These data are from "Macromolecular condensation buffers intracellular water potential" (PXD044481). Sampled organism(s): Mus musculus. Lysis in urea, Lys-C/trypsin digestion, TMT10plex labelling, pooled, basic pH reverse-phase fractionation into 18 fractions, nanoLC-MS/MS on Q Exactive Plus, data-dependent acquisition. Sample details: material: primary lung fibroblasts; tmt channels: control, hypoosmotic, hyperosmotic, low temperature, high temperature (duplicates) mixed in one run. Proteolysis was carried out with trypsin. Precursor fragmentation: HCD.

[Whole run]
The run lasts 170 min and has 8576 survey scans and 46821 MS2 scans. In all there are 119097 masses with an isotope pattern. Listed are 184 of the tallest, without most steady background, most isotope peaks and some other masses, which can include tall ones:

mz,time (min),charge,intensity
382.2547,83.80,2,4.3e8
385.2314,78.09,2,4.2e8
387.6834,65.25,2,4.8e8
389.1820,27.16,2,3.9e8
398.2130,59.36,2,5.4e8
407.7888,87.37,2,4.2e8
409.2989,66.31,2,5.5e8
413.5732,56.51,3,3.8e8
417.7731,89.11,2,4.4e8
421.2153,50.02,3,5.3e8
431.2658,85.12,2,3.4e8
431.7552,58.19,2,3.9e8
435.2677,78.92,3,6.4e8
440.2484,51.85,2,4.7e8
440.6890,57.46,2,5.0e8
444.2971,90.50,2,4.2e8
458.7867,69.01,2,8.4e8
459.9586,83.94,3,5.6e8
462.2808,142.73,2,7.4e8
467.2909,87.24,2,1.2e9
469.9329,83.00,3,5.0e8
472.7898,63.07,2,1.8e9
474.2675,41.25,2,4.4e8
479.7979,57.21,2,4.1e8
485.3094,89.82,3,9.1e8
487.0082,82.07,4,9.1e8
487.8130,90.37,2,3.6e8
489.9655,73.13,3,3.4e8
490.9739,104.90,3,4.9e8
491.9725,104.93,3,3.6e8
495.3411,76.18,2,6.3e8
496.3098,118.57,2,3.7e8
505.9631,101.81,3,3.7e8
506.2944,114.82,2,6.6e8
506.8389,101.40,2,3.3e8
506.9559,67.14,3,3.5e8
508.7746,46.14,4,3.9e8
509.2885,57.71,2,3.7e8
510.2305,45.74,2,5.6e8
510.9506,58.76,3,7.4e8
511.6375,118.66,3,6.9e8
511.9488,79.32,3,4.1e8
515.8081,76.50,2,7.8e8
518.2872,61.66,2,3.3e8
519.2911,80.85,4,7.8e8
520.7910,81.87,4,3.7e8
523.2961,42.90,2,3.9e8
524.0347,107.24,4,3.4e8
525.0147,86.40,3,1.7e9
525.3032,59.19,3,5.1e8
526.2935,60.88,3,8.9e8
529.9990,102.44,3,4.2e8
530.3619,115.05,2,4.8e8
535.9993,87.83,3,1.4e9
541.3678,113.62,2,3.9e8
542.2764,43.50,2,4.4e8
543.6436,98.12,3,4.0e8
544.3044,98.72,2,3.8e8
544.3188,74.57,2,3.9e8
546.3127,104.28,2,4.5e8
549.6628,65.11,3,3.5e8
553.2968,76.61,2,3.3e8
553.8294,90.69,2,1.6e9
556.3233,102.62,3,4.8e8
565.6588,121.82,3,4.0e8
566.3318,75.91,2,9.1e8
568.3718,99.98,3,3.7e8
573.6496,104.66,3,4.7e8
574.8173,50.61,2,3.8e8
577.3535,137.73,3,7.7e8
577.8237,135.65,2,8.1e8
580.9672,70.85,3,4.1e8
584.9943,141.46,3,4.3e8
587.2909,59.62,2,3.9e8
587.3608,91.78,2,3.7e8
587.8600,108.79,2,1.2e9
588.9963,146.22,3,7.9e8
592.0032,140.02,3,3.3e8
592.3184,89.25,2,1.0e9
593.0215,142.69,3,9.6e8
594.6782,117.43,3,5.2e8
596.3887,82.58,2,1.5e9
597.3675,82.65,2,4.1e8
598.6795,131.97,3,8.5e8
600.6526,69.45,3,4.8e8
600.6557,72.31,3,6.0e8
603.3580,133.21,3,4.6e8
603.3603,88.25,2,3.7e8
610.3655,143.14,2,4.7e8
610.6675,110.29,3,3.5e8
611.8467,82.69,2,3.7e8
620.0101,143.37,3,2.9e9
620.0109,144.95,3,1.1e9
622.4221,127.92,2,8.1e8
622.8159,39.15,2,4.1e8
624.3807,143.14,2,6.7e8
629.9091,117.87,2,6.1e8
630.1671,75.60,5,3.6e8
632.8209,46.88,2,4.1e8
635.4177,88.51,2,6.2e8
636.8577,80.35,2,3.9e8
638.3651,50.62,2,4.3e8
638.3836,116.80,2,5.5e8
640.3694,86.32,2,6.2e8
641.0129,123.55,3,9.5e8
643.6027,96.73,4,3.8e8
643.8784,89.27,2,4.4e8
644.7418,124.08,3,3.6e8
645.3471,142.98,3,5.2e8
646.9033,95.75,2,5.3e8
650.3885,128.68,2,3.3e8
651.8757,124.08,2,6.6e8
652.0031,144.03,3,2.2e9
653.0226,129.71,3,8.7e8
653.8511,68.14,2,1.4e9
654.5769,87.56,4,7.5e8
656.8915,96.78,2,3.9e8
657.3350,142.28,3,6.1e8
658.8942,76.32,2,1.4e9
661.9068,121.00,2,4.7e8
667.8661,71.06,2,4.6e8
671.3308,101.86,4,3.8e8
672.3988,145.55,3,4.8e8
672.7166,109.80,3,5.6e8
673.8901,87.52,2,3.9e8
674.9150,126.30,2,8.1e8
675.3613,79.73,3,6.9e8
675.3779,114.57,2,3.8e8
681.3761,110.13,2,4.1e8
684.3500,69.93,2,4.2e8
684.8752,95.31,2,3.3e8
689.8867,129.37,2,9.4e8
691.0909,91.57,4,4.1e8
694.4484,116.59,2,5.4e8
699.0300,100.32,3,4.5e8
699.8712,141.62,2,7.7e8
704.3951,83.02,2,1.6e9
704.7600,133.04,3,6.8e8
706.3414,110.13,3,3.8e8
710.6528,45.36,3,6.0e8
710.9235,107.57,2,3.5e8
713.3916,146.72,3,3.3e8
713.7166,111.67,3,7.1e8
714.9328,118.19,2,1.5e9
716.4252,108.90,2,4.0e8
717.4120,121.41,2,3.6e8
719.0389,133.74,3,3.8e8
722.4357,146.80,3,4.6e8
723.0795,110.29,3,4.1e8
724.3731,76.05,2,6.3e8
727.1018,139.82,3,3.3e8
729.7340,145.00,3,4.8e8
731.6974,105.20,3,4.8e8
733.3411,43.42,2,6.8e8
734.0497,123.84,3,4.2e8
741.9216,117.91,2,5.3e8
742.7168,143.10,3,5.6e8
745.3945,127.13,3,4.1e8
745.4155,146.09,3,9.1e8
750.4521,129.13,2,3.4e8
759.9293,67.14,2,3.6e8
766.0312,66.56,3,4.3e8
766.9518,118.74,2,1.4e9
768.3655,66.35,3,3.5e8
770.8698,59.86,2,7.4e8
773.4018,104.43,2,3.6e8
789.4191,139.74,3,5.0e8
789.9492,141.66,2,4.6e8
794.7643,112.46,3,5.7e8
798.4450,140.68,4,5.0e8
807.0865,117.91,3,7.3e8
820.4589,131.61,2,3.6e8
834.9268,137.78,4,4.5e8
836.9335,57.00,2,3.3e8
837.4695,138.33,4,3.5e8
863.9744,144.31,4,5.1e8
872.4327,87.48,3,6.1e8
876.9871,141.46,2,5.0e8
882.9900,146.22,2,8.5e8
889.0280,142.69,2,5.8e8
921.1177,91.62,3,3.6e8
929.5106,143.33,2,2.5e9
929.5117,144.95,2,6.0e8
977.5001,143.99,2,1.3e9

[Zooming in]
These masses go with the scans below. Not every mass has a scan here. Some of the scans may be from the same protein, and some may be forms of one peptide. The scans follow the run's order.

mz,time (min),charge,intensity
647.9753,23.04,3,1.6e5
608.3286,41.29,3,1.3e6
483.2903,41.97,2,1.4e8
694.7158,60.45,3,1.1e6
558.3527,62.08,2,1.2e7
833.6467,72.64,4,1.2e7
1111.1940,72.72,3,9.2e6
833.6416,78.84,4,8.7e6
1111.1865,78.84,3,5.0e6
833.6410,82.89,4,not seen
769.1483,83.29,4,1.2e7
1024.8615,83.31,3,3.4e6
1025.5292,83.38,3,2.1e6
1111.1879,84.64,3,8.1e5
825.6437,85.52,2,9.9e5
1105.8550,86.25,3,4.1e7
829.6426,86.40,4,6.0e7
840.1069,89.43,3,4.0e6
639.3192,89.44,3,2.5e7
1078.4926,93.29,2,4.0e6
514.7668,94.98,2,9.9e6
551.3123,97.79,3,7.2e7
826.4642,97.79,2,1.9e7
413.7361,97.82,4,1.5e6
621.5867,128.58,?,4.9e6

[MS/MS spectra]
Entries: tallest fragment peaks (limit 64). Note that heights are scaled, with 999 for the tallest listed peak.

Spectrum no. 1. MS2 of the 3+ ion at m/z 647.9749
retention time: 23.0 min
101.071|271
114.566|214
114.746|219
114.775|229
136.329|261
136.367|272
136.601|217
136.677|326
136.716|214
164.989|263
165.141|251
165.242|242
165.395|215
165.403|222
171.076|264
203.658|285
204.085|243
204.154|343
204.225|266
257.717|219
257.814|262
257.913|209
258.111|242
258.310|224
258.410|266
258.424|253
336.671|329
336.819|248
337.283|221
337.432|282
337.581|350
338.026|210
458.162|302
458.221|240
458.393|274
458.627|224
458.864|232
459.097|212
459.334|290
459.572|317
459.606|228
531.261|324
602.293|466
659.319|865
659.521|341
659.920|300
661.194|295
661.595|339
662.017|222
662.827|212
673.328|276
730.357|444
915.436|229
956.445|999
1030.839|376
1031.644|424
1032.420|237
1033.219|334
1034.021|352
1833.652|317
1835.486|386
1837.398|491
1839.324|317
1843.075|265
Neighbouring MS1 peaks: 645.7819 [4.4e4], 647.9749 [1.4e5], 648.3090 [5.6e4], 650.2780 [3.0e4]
Marked peaks:
  956.445 y10
  659.319 b5
  602.293 b4
  730.357 b6
  531.261 b3
  673.328 y7
  101.071 imm(Q)
  915.436 b8
Peptide call: (+229.16)-DGEAGAQGAP(+15.99)GP(+15.99)AGP(+15.99)AGER - 0.40
Protein: Collagen alpha-1(I) chain (Col1a1, P11087), if the peptide is right

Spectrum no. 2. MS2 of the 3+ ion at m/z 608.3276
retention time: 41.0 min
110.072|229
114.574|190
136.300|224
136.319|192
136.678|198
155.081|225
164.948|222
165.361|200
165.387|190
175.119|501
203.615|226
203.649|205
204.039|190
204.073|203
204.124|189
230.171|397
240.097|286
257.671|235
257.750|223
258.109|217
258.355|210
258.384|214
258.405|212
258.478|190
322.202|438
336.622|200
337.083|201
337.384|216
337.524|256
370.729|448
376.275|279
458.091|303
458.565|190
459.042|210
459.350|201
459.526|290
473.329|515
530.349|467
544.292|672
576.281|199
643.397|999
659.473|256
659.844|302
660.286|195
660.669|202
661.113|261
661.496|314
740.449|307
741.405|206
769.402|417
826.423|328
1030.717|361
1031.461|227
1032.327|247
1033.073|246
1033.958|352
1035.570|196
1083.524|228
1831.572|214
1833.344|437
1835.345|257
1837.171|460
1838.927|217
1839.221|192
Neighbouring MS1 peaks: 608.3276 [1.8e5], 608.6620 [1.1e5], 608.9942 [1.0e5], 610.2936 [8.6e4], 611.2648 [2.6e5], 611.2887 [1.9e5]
Marked peaks:
  643.397 y4
  544.292 b4
  473.329 y2
  530.349 y3
  370.729 y5++
  322.202 y4++
  769.402 b6
  230.171 cleaved tag
  826.423 b7
  740.449 y5
  659.844 y12-H2O++
  240.097 internal P(+15.99)SG-H2O
  376.275 y1
  1083.524 b10
  258.109 internal P(+15.99)SG
  741.405 a6
Peptide call: (+229.16)-GP(+15.99)SGPQGP(+15.99)SGPP(+15.99)GPK(+229.16) - 0.70
Protein: Collagen alpha-1(I) chain (Col1a1, P11087), if the peptide is right

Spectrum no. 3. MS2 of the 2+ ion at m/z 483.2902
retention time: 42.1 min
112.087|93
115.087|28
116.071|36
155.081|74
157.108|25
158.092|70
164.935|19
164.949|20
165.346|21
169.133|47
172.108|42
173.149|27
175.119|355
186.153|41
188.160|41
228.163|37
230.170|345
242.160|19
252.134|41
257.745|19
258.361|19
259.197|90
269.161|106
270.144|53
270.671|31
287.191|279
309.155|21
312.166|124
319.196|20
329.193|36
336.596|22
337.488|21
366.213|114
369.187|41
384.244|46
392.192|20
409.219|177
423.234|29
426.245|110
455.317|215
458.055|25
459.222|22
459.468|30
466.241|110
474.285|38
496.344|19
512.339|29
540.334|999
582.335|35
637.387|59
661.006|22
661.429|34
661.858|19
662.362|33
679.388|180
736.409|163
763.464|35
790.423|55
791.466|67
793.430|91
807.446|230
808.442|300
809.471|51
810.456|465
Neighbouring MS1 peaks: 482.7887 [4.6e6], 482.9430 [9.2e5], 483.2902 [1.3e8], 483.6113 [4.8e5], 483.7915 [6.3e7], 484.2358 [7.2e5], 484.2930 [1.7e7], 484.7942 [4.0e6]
Marked peaks:
  540.334 b4
  175.119 y1
  230.170 cleaved tag
  287.191 b1
  455.317 a3
  679.388 y7
  409.219 y4-NH3
  312.166 y3-NH3
  426.245 y4
  466.241 y5-NH3
  112.087 imm(R-NH3)
  259.197 a1
  155.081 internal GP
  158.092 y1-NH3
  791.466 b7
  637.387 b5
  384.244 b2
  252.134 internal GPP
  474.285 p-H2O++
  329.193 y3
  763.464 a7
  582.335 y6
  662.362 y7-NH3
  512.339 a4
  157.108 y1-H2O
  309.155 internal GPPG
Peptide call: (+229.16)-GPVGPPGR - 0.90
Protein: Collagen alpha-1(I) chain (Col1a1, P11087) (or a close relative)

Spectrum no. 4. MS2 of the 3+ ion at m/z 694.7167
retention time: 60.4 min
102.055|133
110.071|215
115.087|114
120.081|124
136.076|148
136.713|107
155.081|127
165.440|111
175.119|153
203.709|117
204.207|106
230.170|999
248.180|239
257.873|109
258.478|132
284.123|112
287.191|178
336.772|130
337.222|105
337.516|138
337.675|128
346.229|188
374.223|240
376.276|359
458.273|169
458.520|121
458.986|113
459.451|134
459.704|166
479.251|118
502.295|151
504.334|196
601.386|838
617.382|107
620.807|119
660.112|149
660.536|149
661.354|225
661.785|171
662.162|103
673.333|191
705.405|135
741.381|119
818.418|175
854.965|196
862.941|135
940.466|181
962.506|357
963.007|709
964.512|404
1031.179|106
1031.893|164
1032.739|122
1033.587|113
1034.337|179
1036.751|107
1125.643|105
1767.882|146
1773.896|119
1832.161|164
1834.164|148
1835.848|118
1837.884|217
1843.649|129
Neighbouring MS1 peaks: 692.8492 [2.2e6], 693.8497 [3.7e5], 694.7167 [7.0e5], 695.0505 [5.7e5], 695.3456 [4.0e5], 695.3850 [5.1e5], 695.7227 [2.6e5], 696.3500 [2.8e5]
Marked peaks:
  230.170 cleaved tag
  601.386 y4
  376.276 y1
  374.223 b2
  504.334 y3
  854.965 y16++
  673.333 b5
  346.229 a2
  940.466 b8-NH3
  287.191 b1
  818.418 b16++
  705.405 y13++
  102.055 imm(E)
  741.381 b14++
  620.807 b11++
  479.251 b8++
  284.123 internal PGE
  1125.643 y10
Peptide call: (+229.16)-GSP(+15.99)GEAGRPGEAGLPGAK(+229.16) - 0.70
Protein: Collagen alpha-1(I) chain (Col1a1, P11087), if the peptide is right

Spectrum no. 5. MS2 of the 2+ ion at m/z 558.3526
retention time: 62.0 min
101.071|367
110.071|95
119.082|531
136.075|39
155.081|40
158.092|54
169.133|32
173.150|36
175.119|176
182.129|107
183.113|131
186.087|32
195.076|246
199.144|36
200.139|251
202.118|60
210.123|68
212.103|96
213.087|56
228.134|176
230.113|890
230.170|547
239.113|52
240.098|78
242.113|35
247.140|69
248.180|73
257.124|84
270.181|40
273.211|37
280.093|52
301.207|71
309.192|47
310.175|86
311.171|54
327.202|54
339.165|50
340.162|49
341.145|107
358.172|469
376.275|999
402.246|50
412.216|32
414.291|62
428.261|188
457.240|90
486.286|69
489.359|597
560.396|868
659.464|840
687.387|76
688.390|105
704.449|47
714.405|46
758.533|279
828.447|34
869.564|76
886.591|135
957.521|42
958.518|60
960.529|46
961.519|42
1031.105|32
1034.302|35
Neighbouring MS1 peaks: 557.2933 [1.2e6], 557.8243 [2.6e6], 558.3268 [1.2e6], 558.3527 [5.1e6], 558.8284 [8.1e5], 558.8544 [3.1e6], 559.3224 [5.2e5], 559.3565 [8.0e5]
Marked peaks:
  376.275 y1
  230.113 b2
  560.396 y3
  659.464 y4
  489.359 y2
  230.170 cleaved tag
  358.172 b3
  101.071 imm(Q)
  758.533 y5
  200.139 internal QV-CO
  228.134 internal QV
  886.591 y6
  341.145 b3-NH3
  212.103 b2-H2O
  457.240 b4
  257.124 internal QQ
  869.564 y6-NH3
  202.118 a2
  213.087 b2-NH3
  327.202 internal QVV
  340.162 b3-H2O
  270.181 internal VVA
  199.144 internal VV
Peptide call: TQQVVAIK(+229.16) - 0.99
Protein: Serine/threonine-protein kinase 26 (Stk26, Q99JT2)

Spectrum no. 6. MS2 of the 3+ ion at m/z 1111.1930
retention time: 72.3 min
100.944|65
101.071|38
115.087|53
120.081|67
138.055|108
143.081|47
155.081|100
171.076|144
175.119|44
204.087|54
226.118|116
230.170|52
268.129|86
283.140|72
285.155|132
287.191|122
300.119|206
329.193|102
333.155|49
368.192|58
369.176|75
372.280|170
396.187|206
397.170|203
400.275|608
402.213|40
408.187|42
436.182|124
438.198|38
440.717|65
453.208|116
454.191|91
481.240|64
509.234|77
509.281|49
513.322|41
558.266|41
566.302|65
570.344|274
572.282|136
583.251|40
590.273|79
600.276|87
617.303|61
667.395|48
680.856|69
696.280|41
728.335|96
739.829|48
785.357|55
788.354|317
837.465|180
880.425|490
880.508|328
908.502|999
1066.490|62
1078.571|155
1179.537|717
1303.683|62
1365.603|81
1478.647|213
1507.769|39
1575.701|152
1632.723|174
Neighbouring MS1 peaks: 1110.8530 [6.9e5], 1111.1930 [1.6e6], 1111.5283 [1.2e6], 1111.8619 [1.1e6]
Marked peaks:
  908.502 b8
  1179.537 y13-CH4SO
  400.275 b2
  880.425 y10-CH4SO
  880.508 a8
  570.344 b4
  1478.647 y16-CH4SO
  396.187 internal P(+15.99)GPQ
  300.119 internal P(+15.99)GE
  397.170 internal PP(+15.99)GE
  837.465 b7
  1632.723 y18-CH4SO
  372.280 a2
  1078.571 b10
  1575.701 y17-CH4SO
  287.191 b1
  453.208 internal P(+15.99)GPQG
  329.193 y3
  600.276 internal P(+15.99)GPQGF
  268.129 internal P(+15.99)GP
  1365.603 y15-CH4SO
  509.234 internal P(+15.99)GPP(+15.99)GA
  283.140 internal GPQ
  120.081 imm(F)
  566.302 y6-CH4SO
  1303.683 b12
  1066.490 y12-CH4SO
  230.170 cleaved tag
  509.281 y5-CH4SO
  333.155 internal QGF
  667.395 b5
  175.119 y1
  513.322 b3
  558.266 internal PQGFQ
  1507.769 b14
  438.198 internal P(+15.99)GPP(+15.99)G
  101.071 imm(Q)
Peptide call: (+229.16)-GLP(+15.99)GPP(+15.99)GAP(+15.99)GPQGFQGPP(+15.99)GEP(+15.99)GEP(+15.99)GGSGPM(+15.99)GPR - 0.30
Protein: Collagen alpha-1(I) chain (Col1a1, P11087), if the peptide is right

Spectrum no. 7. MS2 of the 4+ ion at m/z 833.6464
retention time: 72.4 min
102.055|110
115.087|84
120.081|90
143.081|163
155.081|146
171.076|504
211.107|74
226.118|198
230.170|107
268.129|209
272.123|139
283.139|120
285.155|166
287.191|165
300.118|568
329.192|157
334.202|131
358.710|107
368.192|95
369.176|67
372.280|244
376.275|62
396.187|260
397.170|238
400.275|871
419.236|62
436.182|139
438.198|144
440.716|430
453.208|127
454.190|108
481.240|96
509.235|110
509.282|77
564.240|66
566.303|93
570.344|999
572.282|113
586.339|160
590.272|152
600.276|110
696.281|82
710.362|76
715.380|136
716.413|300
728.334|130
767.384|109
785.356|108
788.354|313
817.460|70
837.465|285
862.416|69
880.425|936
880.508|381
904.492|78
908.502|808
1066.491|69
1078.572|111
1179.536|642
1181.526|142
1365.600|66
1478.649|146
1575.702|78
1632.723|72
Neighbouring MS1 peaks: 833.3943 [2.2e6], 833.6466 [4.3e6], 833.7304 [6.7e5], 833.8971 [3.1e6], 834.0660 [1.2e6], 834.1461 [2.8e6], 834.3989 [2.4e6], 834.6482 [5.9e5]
Marked peaks:
  570.344 b4
  880.425 y10-CH4SO
  400.275 b2
  908.502 b8
  1179.536 y13-CH4SO
  300.118 internal P(+15.99)GE
  880.508 a8
  837.465 b7
  396.187 internal P(+15.99)GPQ
  372.280 a2
  397.170 internal PP(+15.99)GE
  268.129 internal P(+15.99)GP
  287.191 b1
  329.192 y3
  1478.649 y16-CH4SO
  438.198 internal P(+15.99)GPP(+15.99)G
  453.208 internal P(+15.99)GPQG
  283.139 internal GPQ
  1078.572 b10
  102.055 imm(E)
  600.276 internal P(+15.99)GPQGF
  509.235 internal P(+15.99)GPP(+15.99)GA
  230.170 cleaved tag
  566.303 y6-CH4SO
  120.081 imm(F)
  1575.702 y17-CH4SO
  509.282 y5-CH4SO
  1632.723 y18-CH4SO
  1066.491 y12-CH4SO
  1365.600 y15-CH4SO
Peptide call: (+229.16)-GLP(+15.99)GPP(+15.99)GAP(+15.99)GPQGFQGPP(+15.99)GEP(+15.99)GEP(+15.99)GGSGPM(+15.99)GPR - 0.25
Protein: Collagen alpha-1(I) chain (Col1a1, P11087), if the peptide is right

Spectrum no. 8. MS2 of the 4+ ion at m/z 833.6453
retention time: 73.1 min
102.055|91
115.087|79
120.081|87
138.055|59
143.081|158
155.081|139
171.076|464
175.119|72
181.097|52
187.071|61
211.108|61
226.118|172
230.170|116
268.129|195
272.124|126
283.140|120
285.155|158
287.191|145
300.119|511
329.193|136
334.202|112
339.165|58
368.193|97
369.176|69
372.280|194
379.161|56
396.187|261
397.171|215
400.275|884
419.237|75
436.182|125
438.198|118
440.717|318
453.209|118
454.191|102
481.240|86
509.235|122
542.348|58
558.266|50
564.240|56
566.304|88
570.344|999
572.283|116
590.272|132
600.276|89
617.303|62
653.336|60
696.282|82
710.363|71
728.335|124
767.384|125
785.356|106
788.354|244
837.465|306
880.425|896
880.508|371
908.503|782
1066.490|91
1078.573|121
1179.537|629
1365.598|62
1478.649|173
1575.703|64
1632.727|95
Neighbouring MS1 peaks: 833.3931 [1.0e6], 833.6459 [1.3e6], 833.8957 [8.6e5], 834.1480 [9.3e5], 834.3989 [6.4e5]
Marked peaks:
  570.344 b4
  880.425 y10-CH4SO
  400.275 b2
  908.503 b8
  300.119 internal P(+15.99)GE
  880.508 a8
  837.465 b7
  396.187 internal QGPP(+15.99)
  397.171 internal PP(+15.99)GE
  268.129 internal P(+15.99)GP
  372.280 a2
  287.191 b1
  329.193 y3
  509.235 internal P(+15.99)GPP(+15.99)GA
  1078.573 b10
  283.140 internal QGP
  438.198 internal P(+15.99)GPP(+15.99)G
  230.170 cleaved tag
  454.191 internal P(+15.99)GEPG
  1066.490 y12-CH4SO
  102.055 imm(E)
  566.304 y6-CH4SO
  120.081 imm(F)
  175.119 y1
  653.336 y7-CH4SO
  339.165 internal PP(+15.99)GA
  542.348 a4
Peptide call: (+229.16)-GLP(+15.99)GPP(+15.99)GAP(+15.99)GP(+15.99)QGFQGPP(+15.99)GEPGEP(+15.99)GGSGPM(+15.99)GPR - 0.10; (+229.16)-GLP(+15.99)GPP(+15.99)GAP(+15.99)GPQGFQGP(+15.99)P(+15.99)GEPGEP(+15.99)GGSGPM(+15.99)GPR - 0.10; (+229.16)-GLP(+15.99)GPP(+15.99)GAP(+15.99)GP(+15.99)QGFQGPP(+15.99)GEP(+15.99)GEPGGSGPM(+15.99)GPR - 0.10; (+229.16)-GLP(+15.99)GPP(+15.99)GAP(+15.99)GPQGFQGP(+15.99)P(+15.99)GEP(+15.99)GEPGGSGPM(+15.99)GPR - 0.10
The site of the modification is ambiguous.
Protein: Collagen alpha-1(I) chain (Col1a1, P11087), if the peptide is right

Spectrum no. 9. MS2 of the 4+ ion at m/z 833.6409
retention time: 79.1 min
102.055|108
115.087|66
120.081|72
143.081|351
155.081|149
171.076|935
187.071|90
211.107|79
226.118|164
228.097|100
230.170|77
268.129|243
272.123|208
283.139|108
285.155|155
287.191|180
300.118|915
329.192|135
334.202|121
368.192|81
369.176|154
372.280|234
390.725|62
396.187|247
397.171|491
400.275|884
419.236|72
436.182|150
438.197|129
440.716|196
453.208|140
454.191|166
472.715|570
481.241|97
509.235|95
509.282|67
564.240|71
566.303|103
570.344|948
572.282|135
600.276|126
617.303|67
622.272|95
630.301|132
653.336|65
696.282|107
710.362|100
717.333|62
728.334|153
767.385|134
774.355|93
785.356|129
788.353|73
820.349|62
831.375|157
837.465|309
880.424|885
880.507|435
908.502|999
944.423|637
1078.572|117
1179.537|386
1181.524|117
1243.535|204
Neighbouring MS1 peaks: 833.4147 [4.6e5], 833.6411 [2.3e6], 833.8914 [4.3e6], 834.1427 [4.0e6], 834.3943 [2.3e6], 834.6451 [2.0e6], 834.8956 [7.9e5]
Marked peaks:
  908.502 b8
  570.344 b4
  300.118 internal P(+15.99)GE
  880.424 y10-CH4SO
  400.275 b2
  944.423 y10
  472.715 y10++
  397.171 internal PP(+15.99)GE
  880.507 a8
  1179.537 y13-CH4SO
  837.465 b7
  396.187 internal P(+15.99)GPQ
  268.129 internal P(+15.99)GP
  372.280 a2
  1243.535 y13
  440.716 y10-CH4SO++
  287.191 b1
  831.375 y9
  453.208 internal P(+15.99)GPQG
  329.192 y3
  630.301 y6
  438.197 internal P(+15.99)GPP(+15.99)G
  600.276 internal P(+15.99)GPQGF
  1078.572 b10
  102.055 imm(E)
  283.139 internal GPQ
  566.303 y6-CH4SO
  228.097 internal P(+15.99)GG
  509.235 internal P(+15.99)GPP(+15.99)GA
  622.272 y13++
  774.355 y8
  230.170 cleaved tag
  788.353 y17-CH4SO++
  120.081 imm(F)
  509.282 y5-CH4SO
  653.336 y7-CH4SO
  717.333 y7
  820.349 y17++
Peptide call: (+229.16)-GLP(+15.99)GPP(+15.99)GAP(+15.99)GPQGFQGPP(+15.99)GEP(+15.99)GEP(+15.99)GGSGPM(+15.99)GPR - 0.30; (+229.16)-GLP(+15.99)GPP(+15.99)GAP(+15.99)GPQGFQGPP(+15.99)GEP(+15.99)GEP(+15.99)GGSGP(+15.99)MGPR - 0.05
The site of the modification is ambiguous.
Protein: Collagen alpha-1(I) chain (Col1a1, P11087), if the peptide is right

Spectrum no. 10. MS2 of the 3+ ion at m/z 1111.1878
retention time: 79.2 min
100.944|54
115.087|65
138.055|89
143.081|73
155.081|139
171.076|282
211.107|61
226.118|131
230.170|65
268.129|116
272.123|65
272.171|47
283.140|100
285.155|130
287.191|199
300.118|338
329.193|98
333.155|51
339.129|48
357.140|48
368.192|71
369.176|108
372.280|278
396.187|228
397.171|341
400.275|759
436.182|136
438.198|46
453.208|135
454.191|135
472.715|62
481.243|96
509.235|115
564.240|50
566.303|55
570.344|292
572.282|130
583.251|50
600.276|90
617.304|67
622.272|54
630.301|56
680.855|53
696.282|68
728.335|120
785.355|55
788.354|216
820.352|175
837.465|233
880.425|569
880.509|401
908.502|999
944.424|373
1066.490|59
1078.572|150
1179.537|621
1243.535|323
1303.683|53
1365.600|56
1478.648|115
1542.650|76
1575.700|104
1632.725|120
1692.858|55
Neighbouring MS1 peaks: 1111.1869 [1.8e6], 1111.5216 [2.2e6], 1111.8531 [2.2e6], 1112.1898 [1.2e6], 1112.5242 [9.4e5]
Marked peaks:
  908.502 b8
  400.275 b2
  1179.537 y13-CH4SO
  880.425 y10-CH4SO
  880.509 a8
  944.424 y10
  397.171 internal PP(+15.99)GE
  300.118 internal P(+15.99)GE
  1243.535 y13
  570.344 b4
  171.076 internal P(+15.99)G
  372.280 a2
  837.465 b7
  396.187 internal P(+15.99)GPQ
  788.354 y17-CH4SO++
  287.191 b1
  820.352 y17++
  1078.572 b10
  155.081 internal GP
  453.208 internal P(+15.99)GPQG
  226.118 internal PQ
  1632.725 y18-CH4SO
  268.129 internal P(+15.99)GP
  509.235 internal P(+15.99)GPP(+15.99)GA
  1478.648 y16-CH4SO
  1575.700 y17-CH4SO
  283.140 internal GPQ
  329.193 y3
  600.276 internal P(+15.99)GPQGF
  1542.650 y16
  143.081 internal P(+15.99)G-CO
  230.170 cleaved tag
  472.715 y10++
  211.107 internal PP(+15.99)
  1066.490 y12-CH4SO
  1365.600 y15-CH4SO
  630.301 y6
  566.303 y6-CH4SO
  1692.858 b16
  622.272 y13++
  1303.683 b12
  333.155 internal QGF
  357.140 internal GEP(+15.99)G
  272.171 y2
  438.198 internal P(+15.99)GPP(+15.99)G
Peptide call: (+229.16)-GLP(+15.99)GPP(+15.99)GAP(+15.99)GPQGFQGPP(+15.99)GEP(+15.99)GEP(+15.99)GGSGPM(+15.99)GPR - 0.30; (+229.16)-GLP(+15.99)GPP(+15.99)GAP(+15.99)GPQGFQGPP(+15.99)GEP(+15.99)GEP(+15.99)GGSGP(+15.99)MGPR - 0.05
The site of the modification is ambiguous.
Protein: Collagen alpha-1(I) chain (Col1a1, P11087), if the peptide is right

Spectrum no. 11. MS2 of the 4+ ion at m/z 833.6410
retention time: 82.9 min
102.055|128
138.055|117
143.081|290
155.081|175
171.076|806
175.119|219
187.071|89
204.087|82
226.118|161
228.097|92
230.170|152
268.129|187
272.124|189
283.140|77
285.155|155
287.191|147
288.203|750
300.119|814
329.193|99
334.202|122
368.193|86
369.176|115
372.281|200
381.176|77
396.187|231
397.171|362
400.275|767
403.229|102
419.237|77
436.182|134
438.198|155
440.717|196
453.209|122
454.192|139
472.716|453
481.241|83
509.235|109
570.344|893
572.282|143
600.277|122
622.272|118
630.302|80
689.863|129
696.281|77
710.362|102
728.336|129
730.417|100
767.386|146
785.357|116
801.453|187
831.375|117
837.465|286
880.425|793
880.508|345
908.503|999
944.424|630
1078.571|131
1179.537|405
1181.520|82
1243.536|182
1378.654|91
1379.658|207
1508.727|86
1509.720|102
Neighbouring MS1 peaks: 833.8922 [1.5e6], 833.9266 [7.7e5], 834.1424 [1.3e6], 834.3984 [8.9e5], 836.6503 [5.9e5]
Marked peaks:
  908.503 b8
  570.344 b4
  300.119 internal P(+15.99)GE
  880.425 y10-CH4SO
  400.275 b2
  944.424 y10
  472.716 y10++
  1179.537 y13-CH4SO
  397.171 internal PP(+15.99)GE
  880.508 a8
  837.465 b7
  396.187 internal P(+15.99)GPQ
  175.119 y1
  372.281 a2
  440.717 y10-CH4SO++
  268.129 internal P(+15.99)GP
  1243.536 y13
  438.198 internal P(+15.99)GPP(+15.99)G
  230.170 cleaved tag
  287.191 b1
  1078.571 b10
  102.055 imm(E)
  453.209 internal P(+15.99)GPQG
  600.277 internal P(+15.99)GPQGF
  622.272 y13++
  831.375 y9
  509.235 internal P(+15.99)GPP(+15.99)GA
  710.362 y8-CH4SO
  329.193 y3
  228.097 internal P(+15.99)GG
  630.302 y6
  283.140 internal GPQ
  381.176 internal P(+15.99)GPP(+15.99)
Peptide call: (+229.16)-GLP(+15.99)GPP(+15.99)GAP(+15.99)GPQGFQGPP(+15.99)GEP(+15.99)GEP(+15.99)GGSGPM(+15.99)GPR - 0.35
Protein: Collagen alpha-1(I) chain (Col1a1, P11087), if the peptide is right

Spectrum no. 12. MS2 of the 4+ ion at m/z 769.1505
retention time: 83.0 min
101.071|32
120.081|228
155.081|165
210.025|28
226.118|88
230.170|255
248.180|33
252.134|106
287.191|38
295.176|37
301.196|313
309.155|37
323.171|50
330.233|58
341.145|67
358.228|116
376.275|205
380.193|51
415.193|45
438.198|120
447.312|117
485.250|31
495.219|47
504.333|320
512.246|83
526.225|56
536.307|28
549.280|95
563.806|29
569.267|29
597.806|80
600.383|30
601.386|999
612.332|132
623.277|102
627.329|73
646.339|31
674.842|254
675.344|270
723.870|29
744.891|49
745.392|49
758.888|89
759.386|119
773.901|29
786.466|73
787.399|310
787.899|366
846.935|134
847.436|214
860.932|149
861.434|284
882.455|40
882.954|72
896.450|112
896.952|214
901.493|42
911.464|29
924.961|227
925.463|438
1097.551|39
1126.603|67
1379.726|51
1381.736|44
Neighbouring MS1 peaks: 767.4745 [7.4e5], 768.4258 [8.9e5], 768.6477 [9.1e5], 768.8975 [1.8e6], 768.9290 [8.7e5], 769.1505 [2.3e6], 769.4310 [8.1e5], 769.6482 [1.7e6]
Marked peaks:
  601.386 y4
  925.463 b19++ 13C
  787.899 b16++ 13C
  504.333 y3
  301.196 y4++
  787.399 b16++
  861.434 b17++ 13C
  675.344 b13++ 13C
  230.170 cleaved tag
  674.842 b13++
  120.081 imm(F)
  924.961 b19++
  896.952 b18++ 13C
  376.275 y1
  155.081 internal PG
  860.932 b17++
  612.332 y11++
  438.198 internal PPGAD
  759.386 b15++ 13C
  447.312 y2
  358.228 b2
  896.450 b18++
  252.134 internal GPP
  549.280 b10++
  758.888 b15++
  226.118 internal QP
  597.806 b11++
  786.466 y6
  627.329 b5
  882.954 y18-NH3++ 13C
  1126.603 y10
  341.145 internal APGD
  330.233 a2
  526.225 internal PGADGQ
  380.193 internal PGPAG
  323.171 internal AGPP
  495.219 internal PPGADG
  901.493 y7
  882.455 y18-NH3++
  1097.551 b10
  287.191 b1
  309.155 internal GPPG
  101.071 imm(Q)
  485.250 b8++
  646.339 b12++
  563.806 y10++
Peptide call: (+229.16)-GAPGDRGEAGPPGPAGFAGPPGADGQPGAK(+229.16) selected as M+2 - 0.99
Protein: Collagen alpha-1(I) chain (Col1a1, P11087)

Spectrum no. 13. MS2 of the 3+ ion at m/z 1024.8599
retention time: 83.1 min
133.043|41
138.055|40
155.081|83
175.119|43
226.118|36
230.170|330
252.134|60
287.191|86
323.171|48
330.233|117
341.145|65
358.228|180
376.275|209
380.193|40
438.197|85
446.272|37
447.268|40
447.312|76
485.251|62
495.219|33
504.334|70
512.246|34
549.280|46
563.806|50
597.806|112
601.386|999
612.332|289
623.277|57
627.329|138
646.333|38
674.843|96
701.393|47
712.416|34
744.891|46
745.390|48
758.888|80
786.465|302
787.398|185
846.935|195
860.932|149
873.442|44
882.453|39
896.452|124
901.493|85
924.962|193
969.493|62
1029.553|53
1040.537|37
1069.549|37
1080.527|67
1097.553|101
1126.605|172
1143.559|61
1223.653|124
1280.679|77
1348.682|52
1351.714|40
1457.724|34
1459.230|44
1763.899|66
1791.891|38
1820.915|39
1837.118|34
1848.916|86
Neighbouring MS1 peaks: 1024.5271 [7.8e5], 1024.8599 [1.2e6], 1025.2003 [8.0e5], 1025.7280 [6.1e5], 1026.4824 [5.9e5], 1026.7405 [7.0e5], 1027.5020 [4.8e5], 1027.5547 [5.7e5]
Marked peaks:
  601.386 y4
  230.170 cleaved tag
  786.465 y6
  612.332 y11++
  376.275 y1
  924.962 b19++
  787.398 b16++
  358.228 b2
  1126.605 y10
  860.932 b17++
  627.329 b5
  896.452 b18++
  1223.653 y11
  330.233 a2
  597.806 b11++
  1097.553 b10
  674.843 b13++
  287.191 b1
  1848.916 b19
  901.493 y7
  438.197 internal PPGAD
  155.081 internal PG
  758.888 b15++
  1280.679 y12
  447.312 y2
  504.334 y3
  1080.527 b10-NH3
  1763.899 y18-NH3
  341.145 internal APGD
  969.493 b8
  485.251 b8++
  1143.559 b24++
  252.134 internal GPP
  1029.553 y9
  1348.682 b13
  563.806 y10++
  323.171 internal AGPP
  549.280 b10++
  1351.714 y13
  380.193 internal PGPAG
  1820.915 a19
  882.453 y18-NH3++
  1791.891 b18
  646.333 b12++
  1040.537 b9
  226.118 internal QP
  712.416 y5-NH3
  495.219 internal PPGADG
Peptide call: (+229.16)-GAPGDRGEAGPPGPAGFAGPPGADGQPGAK(+229.16) selected as M+1 - 0.99
Protein: Collagen alpha-1(I) chain (Col1a1, P11087)

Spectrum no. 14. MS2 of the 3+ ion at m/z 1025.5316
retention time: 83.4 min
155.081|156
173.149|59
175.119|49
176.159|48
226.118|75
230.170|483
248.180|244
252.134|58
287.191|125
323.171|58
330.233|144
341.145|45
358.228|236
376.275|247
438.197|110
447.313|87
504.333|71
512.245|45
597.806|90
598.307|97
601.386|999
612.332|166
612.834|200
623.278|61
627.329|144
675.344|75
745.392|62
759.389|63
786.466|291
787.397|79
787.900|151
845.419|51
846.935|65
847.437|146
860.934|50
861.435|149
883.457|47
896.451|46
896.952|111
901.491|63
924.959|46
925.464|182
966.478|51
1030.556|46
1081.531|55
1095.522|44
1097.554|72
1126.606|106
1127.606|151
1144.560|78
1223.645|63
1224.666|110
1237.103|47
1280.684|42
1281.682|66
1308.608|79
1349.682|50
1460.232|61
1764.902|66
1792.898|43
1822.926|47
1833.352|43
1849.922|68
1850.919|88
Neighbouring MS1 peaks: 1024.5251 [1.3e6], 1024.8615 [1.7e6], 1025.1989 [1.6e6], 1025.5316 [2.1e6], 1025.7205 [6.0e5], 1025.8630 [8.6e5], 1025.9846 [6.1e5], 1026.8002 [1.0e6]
Marked peaks:
  601.386 y4
  230.170 cleaved tag
  786.466 y6
  376.275 y1
  358.228 b2
  612.834 y11++ 13C
  925.464 b19++ 13C
  612.332 y11++
  155.081 internal PG
  787.900 b16++ 13C
  1127.606 y10 13C
  861.435 b17++ 13C
  330.233 a2
  627.329 b5
  287.191 b1
  896.952 b18++ 13C
  438.197 internal PPGAD
  1126.606 y10
  598.307 b11++ 13C
  597.806 b11++
  447.313 y2
  787.397 b16++
  226.118 internal QP
  1097.554 b10
  504.333 y3
  1281.682 y12 13C
  901.491 y7
  323.171 internal AGPP
  252.134 internal GPP
  860.934 b17++
  924.959 b19++
  896.451 b18++
  341.145 internal APGD
  1280.684 y12
Peptide call: (+229.16)-GAPGDRGEAGPPGPAGFAGPPGADGQPGAK(+229.16) selected as M+3 - 0.99
Protein: Collagen alpha-1(I) chain (Col1a1, P11087)

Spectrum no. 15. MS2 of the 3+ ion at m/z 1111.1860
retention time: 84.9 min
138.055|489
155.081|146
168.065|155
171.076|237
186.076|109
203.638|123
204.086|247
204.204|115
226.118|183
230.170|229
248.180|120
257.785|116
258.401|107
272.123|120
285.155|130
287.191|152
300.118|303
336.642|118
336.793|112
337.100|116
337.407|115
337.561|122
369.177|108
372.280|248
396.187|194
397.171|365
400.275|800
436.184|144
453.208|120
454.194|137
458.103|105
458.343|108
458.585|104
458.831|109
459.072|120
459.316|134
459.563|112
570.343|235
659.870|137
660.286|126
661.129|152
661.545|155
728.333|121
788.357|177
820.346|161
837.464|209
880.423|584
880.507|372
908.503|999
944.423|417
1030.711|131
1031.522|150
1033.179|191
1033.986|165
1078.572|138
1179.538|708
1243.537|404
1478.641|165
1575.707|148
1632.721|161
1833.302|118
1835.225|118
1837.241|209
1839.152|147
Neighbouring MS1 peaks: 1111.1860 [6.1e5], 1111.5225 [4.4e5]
Marked peaks:
  908.503 b8
  400.275 b2
  1179.538 y13-CH4SO
  880.423 y10-CH4SO
  944.423 y10
  1243.537 y13
  880.507 a8
  397.171 internal PP(+15.99)GE
  300.118 internal P(+15.99)GE
  372.280 a2
  570.343 b4
  230.170 cleaved tag
  837.464 b7
  396.187 internal P(+15.99)GPQ
  788.357 y17-CH4SO++
  1478.641 y16-CH4SO
  820.346 y17++
  1632.721 y18-CH4SO
  287.191 b1
  1575.707 y17-CH4SO
  1078.572 b10
  453.208 internal P(+15.99)GPQG
Peptide call: (+229.16)-GLP(+15.99)GPP(+15.99)GAP(+15.99)GPQGFQGPP(+15.99)GEP(+15.99)GEP(+15.99)GGSGPM(+15.99)GPR - 0.35
Protein: Collagen alpha-1(I) chain (Col1a1, P11087), if the peptide is right

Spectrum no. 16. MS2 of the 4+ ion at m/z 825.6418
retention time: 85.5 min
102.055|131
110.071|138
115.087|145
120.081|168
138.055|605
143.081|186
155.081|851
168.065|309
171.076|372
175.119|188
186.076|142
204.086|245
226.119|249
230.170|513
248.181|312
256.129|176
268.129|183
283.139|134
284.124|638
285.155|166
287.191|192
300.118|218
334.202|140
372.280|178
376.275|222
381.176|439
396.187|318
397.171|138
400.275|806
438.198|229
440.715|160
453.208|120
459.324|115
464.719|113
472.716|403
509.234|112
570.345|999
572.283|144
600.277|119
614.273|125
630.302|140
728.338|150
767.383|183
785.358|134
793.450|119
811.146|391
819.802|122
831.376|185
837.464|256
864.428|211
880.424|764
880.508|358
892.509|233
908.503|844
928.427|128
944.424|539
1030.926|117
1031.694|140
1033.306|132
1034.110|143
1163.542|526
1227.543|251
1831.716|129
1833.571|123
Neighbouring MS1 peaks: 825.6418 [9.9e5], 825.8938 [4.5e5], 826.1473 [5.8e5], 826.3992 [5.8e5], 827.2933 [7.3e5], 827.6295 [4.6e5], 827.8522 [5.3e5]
Marked peaks:
  570.345 b4
  908.503 b8
  400.275 b2
  880.424 y10-CH4SO
  284.124 internal PGE
  944.424 y10
  1163.542 y13-CH4SO
  230.170 cleaved tag
  381.176 internal P(+15.99)GPP(+15.99)
  472.716 y10++
  880.508 a8
  396.187 internal P(+15.99)GPQ
  837.464 b7
  1227.543 y13
  438.198 internal P(+15.99)GPP(+15.99)G
  300.118 internal GEP(+15.99)
  287.191 b1
  175.119 y1
  831.376 y9
  268.129 internal P(+15.99)GP
  767.383 y9-CH4SO
  372.280 a2
  120.081 imm(F)
  440.715 y10-CH4SO++
  630.302 y6
  397.171 internal PGEP(+15.99)
  283.139 internal GPQ
  102.055 imm(E)
  614.273 y13++
  453.208 internal P(+15.99)GPQG
  600.277 internal P(+15.99)GPQGF
  509.234 internal P(+15.99)GPP(+15.99)GA
Peptide call: (+229.16)-GLP(+15.99)GPP(+15.99)GAP(+15.99)GPQGFQGPPGEPGEP(+15.99)GGSGPM(+15.99)GPR - 0.15; (+229.16)-GLP(+15.99)GPP(+15.99)GAPGPQGFQGPP(+15.99)GEPGEP(+15.99)GGSGPM(+15.99)GPR - 0.15
The site of the modification is ambiguous.
Protein: Collagen alpha-1(I) chain (Col1a1, P11087), if the peptide is right

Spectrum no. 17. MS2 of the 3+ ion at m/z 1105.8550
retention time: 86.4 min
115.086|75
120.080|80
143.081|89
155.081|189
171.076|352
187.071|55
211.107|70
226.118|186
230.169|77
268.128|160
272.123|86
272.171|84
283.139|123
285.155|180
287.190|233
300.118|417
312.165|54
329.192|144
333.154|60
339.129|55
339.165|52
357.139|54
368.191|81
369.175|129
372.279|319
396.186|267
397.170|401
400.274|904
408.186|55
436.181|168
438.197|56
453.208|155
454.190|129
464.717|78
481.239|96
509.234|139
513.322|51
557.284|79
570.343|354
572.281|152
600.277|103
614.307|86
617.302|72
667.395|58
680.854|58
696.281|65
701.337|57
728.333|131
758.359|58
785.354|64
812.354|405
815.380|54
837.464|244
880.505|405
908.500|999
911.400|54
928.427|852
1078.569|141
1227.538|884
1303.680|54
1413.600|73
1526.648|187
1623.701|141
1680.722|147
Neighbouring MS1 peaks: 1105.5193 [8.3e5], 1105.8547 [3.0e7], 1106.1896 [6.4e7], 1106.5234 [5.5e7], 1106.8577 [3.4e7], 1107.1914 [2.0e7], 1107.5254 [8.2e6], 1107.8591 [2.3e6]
Marked peaks:
  908.500 b8
  400.274 b2
  1227.538 y13
  928.427 y10
  300.118 internal P(+15.99)GE
  880.505 a8
  812.354 y17++
  397.170 internal PP(+15.99)GE
  570.343 b4
  171.076 internal P(+15.99)G
  372.279 a2
  396.186 internal P(+15.99)GPQ
  837.464 b7
  287.190 b1
  155.081 internal GP
  1526.648 y16
  226.118 internal PQ
  268.128 internal P(+15.99)GP
  453.208 internal P(+15.99)GPQG
  1680.722 y18
  329.192 y3
  1623.701 y17
  1078.569 b10
  509.234 internal P(+15.99)GPP(+15.99)GA
  283.139 internal GPQ
  600.277 internal P(+15.99)GPQGF
  143.081 internal P(+15.99)G-CO
  614.307 y6
  272.171 y2
  120.080 imm(F)
  557.284 y5
  464.717 y10++
  230.169 cleaved tag
  1413.600 y15
  211.107 internal PP(+15.99)
  333.154 internal QGF
  667.395 b5
  758.359 y8
  701.337 y7
  438.197 internal P(+15.99)GPP(+15.99)G
  187.071 internal GE
  815.380 y9
  312.165 y3-NH3
  1303.680 b12
  911.400 y10-NH3
  357.139 internal GEP(+15.99)G
  339.165 internal PP(+15.99)GA
  513.322 b3
Peptide call: (+229.16)-GLP(+15.99)GPP(+15.99)GAP(+15.99)GPQGFQGPP(+15.99)GEP(+15.99)GEP(+15.99)GGSGPMGPR - 0.75
Protein: Collagen alpha-1(I) chain (Col1a1, P11087), if the peptide is right

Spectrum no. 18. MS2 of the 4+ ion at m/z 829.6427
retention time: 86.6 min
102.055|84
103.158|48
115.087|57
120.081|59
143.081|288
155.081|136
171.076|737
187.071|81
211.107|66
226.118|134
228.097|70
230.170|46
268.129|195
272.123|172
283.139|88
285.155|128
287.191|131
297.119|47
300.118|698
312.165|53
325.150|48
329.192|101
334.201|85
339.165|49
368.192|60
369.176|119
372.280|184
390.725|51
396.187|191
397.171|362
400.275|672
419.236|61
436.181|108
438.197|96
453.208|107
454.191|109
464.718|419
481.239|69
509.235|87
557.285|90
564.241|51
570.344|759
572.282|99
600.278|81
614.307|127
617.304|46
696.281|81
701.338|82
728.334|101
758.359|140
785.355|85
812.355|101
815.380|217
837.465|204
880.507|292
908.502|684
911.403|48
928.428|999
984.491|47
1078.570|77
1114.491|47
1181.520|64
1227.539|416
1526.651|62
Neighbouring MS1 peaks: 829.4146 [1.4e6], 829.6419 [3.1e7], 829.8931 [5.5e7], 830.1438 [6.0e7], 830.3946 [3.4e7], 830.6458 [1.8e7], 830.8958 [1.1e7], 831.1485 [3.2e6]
Marked peaks:
  928.428 y10
  570.344 b4
  171.076 internal P(+15.99)G
  300.118 internal P(+15.99)GE
  908.502 b8
  400.275 b2
  464.718 y10++
  1227.539 y13
  397.171 internal PP(+15.99)GE
  880.507 a8
  143.081 internal P(+15.99)G-CO
  815.380 y9
  837.465 b7
  268.129 internal P(+15.99)GP
  396.187 internal P(+15.99)GPQ
  372.280 a2
  758.359 y8
  155.081 internal GP
  226.118 internal PQ
  287.191 b1
  614.307 y6
  453.208 internal P(+15.99)GPQG
  812.355 y17++
  329.192 y3
  438.197 internal P(+15.99)GPP(+15.99)G
  557.285 y5
  283.139 internal GPQ
  509.235 internal P(+15.99)GPP(+15.99)GA
  102.055 imm(E)
  701.338 y7
  600.278 internal P(+15.99)GPQGF
  187.071 internal GE
  1078.570 b10
  228.097 internal P(+15.99)GG
  211.107 internal PP(+15.99)
  1526.651 y16
  120.081 imm(F)
  312.165 y3-NH3
  339.165 internal PP(+15.99)GA
  911.403 y10-NH3
  325.150 internal GPP(+15.99)G
  1114.491 y12
  230.170 cleaved tag
Peptide call: (+229.16)-GLP(+15.99)GPP(+15.99)GAP(+15.99)GPQGFQGPP(+15.99)GEP(+15.99)GEP(+15.99)GGSGPMGPR - 0.70
Protein: Collagen alpha-1(I) chain (Col1a1, P11087), if the peptide is right

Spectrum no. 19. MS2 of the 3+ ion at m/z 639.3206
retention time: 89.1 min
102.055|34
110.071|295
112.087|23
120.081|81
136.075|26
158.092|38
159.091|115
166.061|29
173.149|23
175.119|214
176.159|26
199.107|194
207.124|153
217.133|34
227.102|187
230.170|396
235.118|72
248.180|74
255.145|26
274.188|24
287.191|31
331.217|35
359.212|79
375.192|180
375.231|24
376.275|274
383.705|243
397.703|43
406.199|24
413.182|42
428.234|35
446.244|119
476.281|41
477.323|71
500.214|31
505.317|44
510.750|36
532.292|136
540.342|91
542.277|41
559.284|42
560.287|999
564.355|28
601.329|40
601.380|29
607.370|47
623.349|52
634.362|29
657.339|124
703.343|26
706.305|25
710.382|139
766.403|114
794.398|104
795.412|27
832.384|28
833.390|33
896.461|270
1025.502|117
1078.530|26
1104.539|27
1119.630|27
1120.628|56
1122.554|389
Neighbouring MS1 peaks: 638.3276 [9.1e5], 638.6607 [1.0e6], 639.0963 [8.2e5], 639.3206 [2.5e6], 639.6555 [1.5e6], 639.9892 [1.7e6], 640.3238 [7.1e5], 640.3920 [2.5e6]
Marked peaks:
  560.287 b3
  230.170 cleaved tag
  1122.554 y9
  110.071 imm(H)
  896.461 y7
  175.119 y1
  199.107 internal PE-CO
  227.102 internal PE
  207.124 internal PH-CO
  710.382 y6
  532.292 a3
  657.339 b4
  446.244 b2
  1025.502 y8
  159.091 imm(W)
  766.403 a5
  794.398 b5
  120.081 imm(F)
  359.212 b1
  235.118 internal PH
  623.349 y5
  397.703 b5++
  413.182 internal PEW
  476.281 y4
  542.277 b3-H2O
  158.092 y1-NH3
  510.750 b7++
  428.234 b2-H2O
  331.217 a1
  102.055 imm(E)
  500.214 internal PEWS
  1104.539 y9-H2O
  375.231 y3
  274.188 y2
  112.087 imm(R-NH3)
Peptide call: (+229.16)-ESNPHPEWSFTTVR - 0.99
Protein: Serine/threonine-protein kinase 26 (Stk26, Q99JT2)

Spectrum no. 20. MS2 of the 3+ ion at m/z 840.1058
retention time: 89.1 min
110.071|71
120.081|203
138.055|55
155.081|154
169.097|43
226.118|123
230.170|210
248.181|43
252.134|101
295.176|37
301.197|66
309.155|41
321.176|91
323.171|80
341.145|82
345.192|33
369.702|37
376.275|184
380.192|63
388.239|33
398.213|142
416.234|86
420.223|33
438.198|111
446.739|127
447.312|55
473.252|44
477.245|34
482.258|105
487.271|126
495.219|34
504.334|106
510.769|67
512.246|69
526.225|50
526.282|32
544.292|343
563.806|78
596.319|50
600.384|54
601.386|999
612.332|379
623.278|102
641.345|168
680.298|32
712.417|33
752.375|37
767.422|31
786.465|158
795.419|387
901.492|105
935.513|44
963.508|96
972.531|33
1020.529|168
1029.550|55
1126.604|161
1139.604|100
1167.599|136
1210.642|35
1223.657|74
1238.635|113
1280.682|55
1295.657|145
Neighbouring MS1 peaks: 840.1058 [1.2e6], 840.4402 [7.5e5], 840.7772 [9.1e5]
Marked peaks:
  601.386 y4
  795.419 b7
  612.332 y11++
  544.292 b4
  230.170 cleaved tag
  120.081 imm(F)
  376.275 y1
  641.345 b5
  1020.529 b10
  1126.604 y10
  786.465 y6
  155.081 internal GP
  1295.657 b13
  1167.599 b11
  487.271 b3
  226.118 internal QP
  1238.635 b12
  438.198 internal PPGAD
  504.334 y3
  901.492 y7
  252.134 internal GPP
  1139.604 a11
  963.508 b9
  416.234 b2
  341.145 internal PGAD
  323.171 internal AGPP
  563.806 y10++
  1223.657 y11
  301.197 y4++
  380.192 internal PGPAG
  447.312 y2
  1029.550 y9
  1280.682 y12
  526.225 internal PGADGQ
  935.513 a9
  169.097 internal PA
  309.155 internal GPPG
  1210.642 a12
  477.245 internal PPGPAG
  495.219 internal PPGADG
  388.239 a2
  712.417 y5-NH3
  420.223 internal PPGPA
  972.531 y8
  526.282 b4-H2O
  767.422 a7
Peptide call: (+229.16)-GEAGPPGPAGFAGPPGADGQPGAK(+229.16) - 0.99
Protein: Collagen alpha-1(I) chain (Col1a1, P11087)

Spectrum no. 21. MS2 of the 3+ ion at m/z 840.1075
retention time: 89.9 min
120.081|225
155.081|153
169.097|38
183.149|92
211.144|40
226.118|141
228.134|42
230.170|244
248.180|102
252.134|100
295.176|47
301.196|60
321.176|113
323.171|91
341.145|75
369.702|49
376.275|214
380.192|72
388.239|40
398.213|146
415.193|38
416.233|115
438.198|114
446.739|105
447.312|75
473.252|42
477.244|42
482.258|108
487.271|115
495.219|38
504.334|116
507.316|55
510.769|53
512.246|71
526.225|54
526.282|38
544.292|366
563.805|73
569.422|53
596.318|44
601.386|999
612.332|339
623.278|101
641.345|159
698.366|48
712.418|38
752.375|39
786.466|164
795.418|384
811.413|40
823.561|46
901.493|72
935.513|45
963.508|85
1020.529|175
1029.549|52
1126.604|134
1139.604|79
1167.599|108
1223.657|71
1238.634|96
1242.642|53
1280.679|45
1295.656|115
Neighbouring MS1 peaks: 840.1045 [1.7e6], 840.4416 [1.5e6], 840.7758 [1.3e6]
The same precursor as scan 20. Recurring here: scan 20's y6, y7, y9, y10, y10++, y11, y11++ and y12.
Marked peaks:
  601.386 y4
  795.418 b7
  544.292 b4
  612.332 y11++
  230.170 cleaved tag
  120.081 imm(F)
  376.275 y1
  1020.529 b10
  786.466 y6
  641.345 b5
  155.081 internal GP
  226.118 internal QP
  1126.604 y10
  504.334 y3
  487.271 b3
  416.233 b2
  1295.656 b13
  438.198 internal PPGAD
  1167.599 b11
  252.134 internal GPP
  1238.634 b12
  323.171 internal AGPP
  963.508 b9
  1139.604 a11
  447.312 y2
  341.145 internal PGAD
  563.805 y10++
  380.192 internal PGPAG
  901.493 y7
  1223.657 y11
  301.196 y4++
  526.225 internal PGADGQ
  1029.549 y9
  935.513 a9
  1280.679 y12
  477.244 internal PPGPAG
  388.239 a2
  169.097 internal PA
  495.219 internal PPGADG
  526.282 b4-H2O
  712.418 y5-NH3
Peptide call: (+229.16)-GEAGPPGPAGFAGPPGADGQPGAK(+229.16) - 0.99
Protein: Collagen alpha-1(I) chain (Col1a1, P11087)

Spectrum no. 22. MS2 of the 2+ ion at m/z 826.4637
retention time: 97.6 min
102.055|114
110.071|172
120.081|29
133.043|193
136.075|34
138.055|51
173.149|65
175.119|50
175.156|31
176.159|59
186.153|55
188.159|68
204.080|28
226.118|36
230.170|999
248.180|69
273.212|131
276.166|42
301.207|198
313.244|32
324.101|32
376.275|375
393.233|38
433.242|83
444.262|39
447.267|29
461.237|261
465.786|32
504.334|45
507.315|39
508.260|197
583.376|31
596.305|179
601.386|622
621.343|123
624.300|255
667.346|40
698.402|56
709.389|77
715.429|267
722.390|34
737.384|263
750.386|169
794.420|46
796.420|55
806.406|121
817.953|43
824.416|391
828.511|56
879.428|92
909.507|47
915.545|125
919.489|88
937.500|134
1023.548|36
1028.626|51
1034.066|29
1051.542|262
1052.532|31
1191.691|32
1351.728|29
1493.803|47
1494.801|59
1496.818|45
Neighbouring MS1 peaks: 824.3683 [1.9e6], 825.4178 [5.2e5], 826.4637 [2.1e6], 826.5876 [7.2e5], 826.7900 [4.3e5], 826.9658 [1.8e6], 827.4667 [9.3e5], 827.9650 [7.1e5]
Marked peaks:
  230.170 cleaved tag
  601.386 y3
  824.416 b5
  376.275 y1
  715.429 y4
  737.384 b4
  1051.542 b7
  461.237 b2
  624.300 b3
  301.207 b1
  133.043 imm(C(cam))
  596.305 a3
  937.500 b6
  273.212 a1
  915.545 y6
  806.406 b5-H2O
  919.489 b6-H2O
  433.242 a2
  709.389 a4
  828.511 y5
  698.402 y4-NH3
  796.420 a5
  1028.626 y7
  909.507 a6
  504.334 y2
  817.953 p-NH3++
  1023.548 a7
  226.118 internal PQ
  136.075 imm(Y)
  324.101 internal C(+57.02)Y
  1191.691 y8
  583.376 y3-H2O
  1351.728 y9
Peptide call: (+229.16)-AC(+57.02)YLSINPQK(+229.16) - 0.99
Protein: Alpha-centractin (Actr1a, P61164) (or a close relative)

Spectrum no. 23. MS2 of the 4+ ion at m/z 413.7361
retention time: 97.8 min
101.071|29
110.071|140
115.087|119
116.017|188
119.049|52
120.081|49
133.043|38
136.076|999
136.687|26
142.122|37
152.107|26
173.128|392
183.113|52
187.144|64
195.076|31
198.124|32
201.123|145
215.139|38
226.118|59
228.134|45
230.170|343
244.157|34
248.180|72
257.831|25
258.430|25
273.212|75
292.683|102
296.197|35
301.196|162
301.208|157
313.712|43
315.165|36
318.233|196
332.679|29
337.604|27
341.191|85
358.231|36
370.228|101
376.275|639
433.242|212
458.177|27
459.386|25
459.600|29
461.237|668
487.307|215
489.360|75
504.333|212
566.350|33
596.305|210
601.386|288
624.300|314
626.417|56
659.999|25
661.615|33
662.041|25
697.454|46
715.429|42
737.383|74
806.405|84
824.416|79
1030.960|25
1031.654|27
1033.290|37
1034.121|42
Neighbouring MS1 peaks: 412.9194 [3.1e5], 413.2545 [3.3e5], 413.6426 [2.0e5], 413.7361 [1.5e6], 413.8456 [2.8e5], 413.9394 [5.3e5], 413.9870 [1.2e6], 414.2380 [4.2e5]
The same neutral mass as scan 22, in a different charge state and at about the same time. Recurring here: that scan's b2, b3, b4, b5, y1, y2, y3 and y4.
Marked peaks:
  136.076 imm(Y)
  461.237 b2
  376.275 y1
  173.128 internal LS-CO
  230.170 cleaved tag
  624.300 b3
  601.386 y3
  487.307 y2-NH3
  433.242 a2
  504.333 y2
  596.305 a3
  301.196 y3++
  301.208 b1
  201.123 internal LS
  292.683 y3-NH3++
  806.405 b5-H2O
  824.416 b5
  273.212 a1
  737.383 b4
  226.118 internal PQ
  183.113 internal LS-H2O
  228.134 internal IN
  715.429 y4
  133.043 imm(C(cam))
  315.165 internal SIN
  244.157 y2-NH3++
  198.124 internal PQ-CO
  101.071 imm(Q)
Peptide call: (+229.16)-AC(+57.02)YLSINPQK(+229.16) - 0.99
Protein: Alpha-centractin (Actr1a, P61164) (or a close relative)

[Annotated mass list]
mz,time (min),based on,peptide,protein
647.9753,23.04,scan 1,(+229.16)-DGEAGAQGAP(+15.99)GP(+15.99)AGP(+15.99)AGER (only a guess),"Col1a1, if the peptide is right"
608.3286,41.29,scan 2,(+229.16)-GP(+15.99)SGPQGP(+15.99)SGPP(+15.99)GPK(+229.16) (uncertain),"Col1a1, if the peptide is right"
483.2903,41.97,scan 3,(+229.16)-GPVGPPGR,Col1a1 (or a close relative)
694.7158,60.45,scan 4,(+229.16)-GSP(+15.99)GEAGRPGEAGLPGAK(+229.16) (uncertain),"Col1a1, if the peptide is right"
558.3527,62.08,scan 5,TQQVVAIK(+229.16),Stk26
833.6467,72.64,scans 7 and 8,(+229.16)-GLP(+15.99)GPP(+15.99)GAP(+15.99)GPQGFQGPP(+15.99)GEP(+15.99)GEP(+15.99)GGSGPM(+15.99)GPR (only a guess),"Col1a1, if the peptide is right"
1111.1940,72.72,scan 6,(+229.16)-GLP(+15.99)GPP(+15.99)GAP(+15.99)GPQGFQGPP(+15.99)GEP(+15.99)GEP(+15.99)GGSGPM(+15.99)GPR (only a guess),"Col1a1, if the peptide is right"
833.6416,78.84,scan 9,(+229.16)-GLP(+15.99)GPP(+15.99)GAP(+15.99)GPQGFQGPP(+15.99)GEP(+15.99)GEP(+15.99)GGSGPM(+15.99)GPR (only a guess),"Col1a1, if the peptide is right"
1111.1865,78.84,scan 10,(+229.16)-GLP(+15.99)GPP(+15.99)GAP(+15.99)GPQGFQGPP(+15.99)GEP(+15.99)GEP(+15.99)GGSGPM(+15.99)GPR (only a guess),"Col1a1, if the peptide is right"
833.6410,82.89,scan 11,(+229.16)-GLP(+15.99)GPP(+15.99)GAP(+15.99)GPQGFQGPP(+15.99)GEP(+15.99)GEP(+15.99)GGSGPM(+15.99)GPR (only a guess),"Col1a1, if the peptide is right"
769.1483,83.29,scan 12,(+229.16)-GAPGDRGEAGPPGPAGFAGPPGADGQPGAK(+229.16) selected as M+2,Col1a1
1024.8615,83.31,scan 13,(+229.16)-GAPGDRGEAGPPGPAGFAGPPGADGQPGAK(+229.16) selected as M+1,Col1a1
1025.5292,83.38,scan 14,(+229.16)-GAPGDRGEAGPPGPAGFAGPPGADGQPGAK(+229.16) selected as M+3,Col1a1
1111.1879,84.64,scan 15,(+229.16)-GLP(+15.99)GPP(+15.99)GAP(+15.99)GPQGFQGPP(+15.99)GEP(+15.99)GEP(+15.99)GGSGPM(+15.99)GPR (only a guess),"Col1a1, if the peptide is right"
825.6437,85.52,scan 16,(+229.16)-GLP(+15.99)GPP(+15.99)GAP(+15.99)GPQGFQGPPGEPGEP(+15.99)GGSGPM(+15.99)GPR (only a guess),"Col1a1, if the peptide is right"
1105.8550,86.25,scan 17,(+229.16)-GLP(+15.99)GPP(+15.99)GAP(+15.99)GPQGFQGPP(+15.99)GEP(+15.99)GEP(+15.99)GGSGPMGPR (uncertain),"Col1a1, if the peptide is right"
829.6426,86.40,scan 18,(+229.16)-GLP(+15.99)GPP(+15.99)GAP(+15.99)GPQGFQGPP(+15.99)GEP(+15.99)GEP(+15.99)GGSGPMGPR (uncertain),"Col1a1, if the peptide is right"
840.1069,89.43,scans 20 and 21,(+229.16)-GEAGPPGPAGFAGPPGADGQPGAK(+229.16),Col1a1
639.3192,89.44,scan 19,(+229.16)-ESNPHPEWSFTTVR,Stk26
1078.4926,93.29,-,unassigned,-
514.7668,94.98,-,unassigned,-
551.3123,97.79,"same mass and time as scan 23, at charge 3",(+229.16)-AC(+57.02)YLSINPQK(+229.16),Actr1a (or a close relative)
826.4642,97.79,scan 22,(+229.16)-AC(+57.02)YLSINPQK(+229.16),Actr1a (or a close relative)
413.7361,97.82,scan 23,(+229.16)-AC(+57.02)YLSINPQK(+229.16),Actr1a (or a close relative)
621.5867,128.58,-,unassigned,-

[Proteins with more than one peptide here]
- Scans 3, 12, 13, 14, 20 and 21: 3 peptides of Collagen alpha-1(I) chain (Col1a1, P11087). These scans cover residues 114-121 and 786-815 of its 1453 residues. 1 of the peptides could also come from a close relative. Scans 1, 2, 4, 6, 7, 8, 9, 10, 11, 15, 16, 17 and 18 may belong here too.
- Scans 5 and 19: 2 peptides of Serine/threonine-protein kinase 26 (Stk26, Q99JT2). These scans cover residues 46-53 and 317-330 of its 416 residues.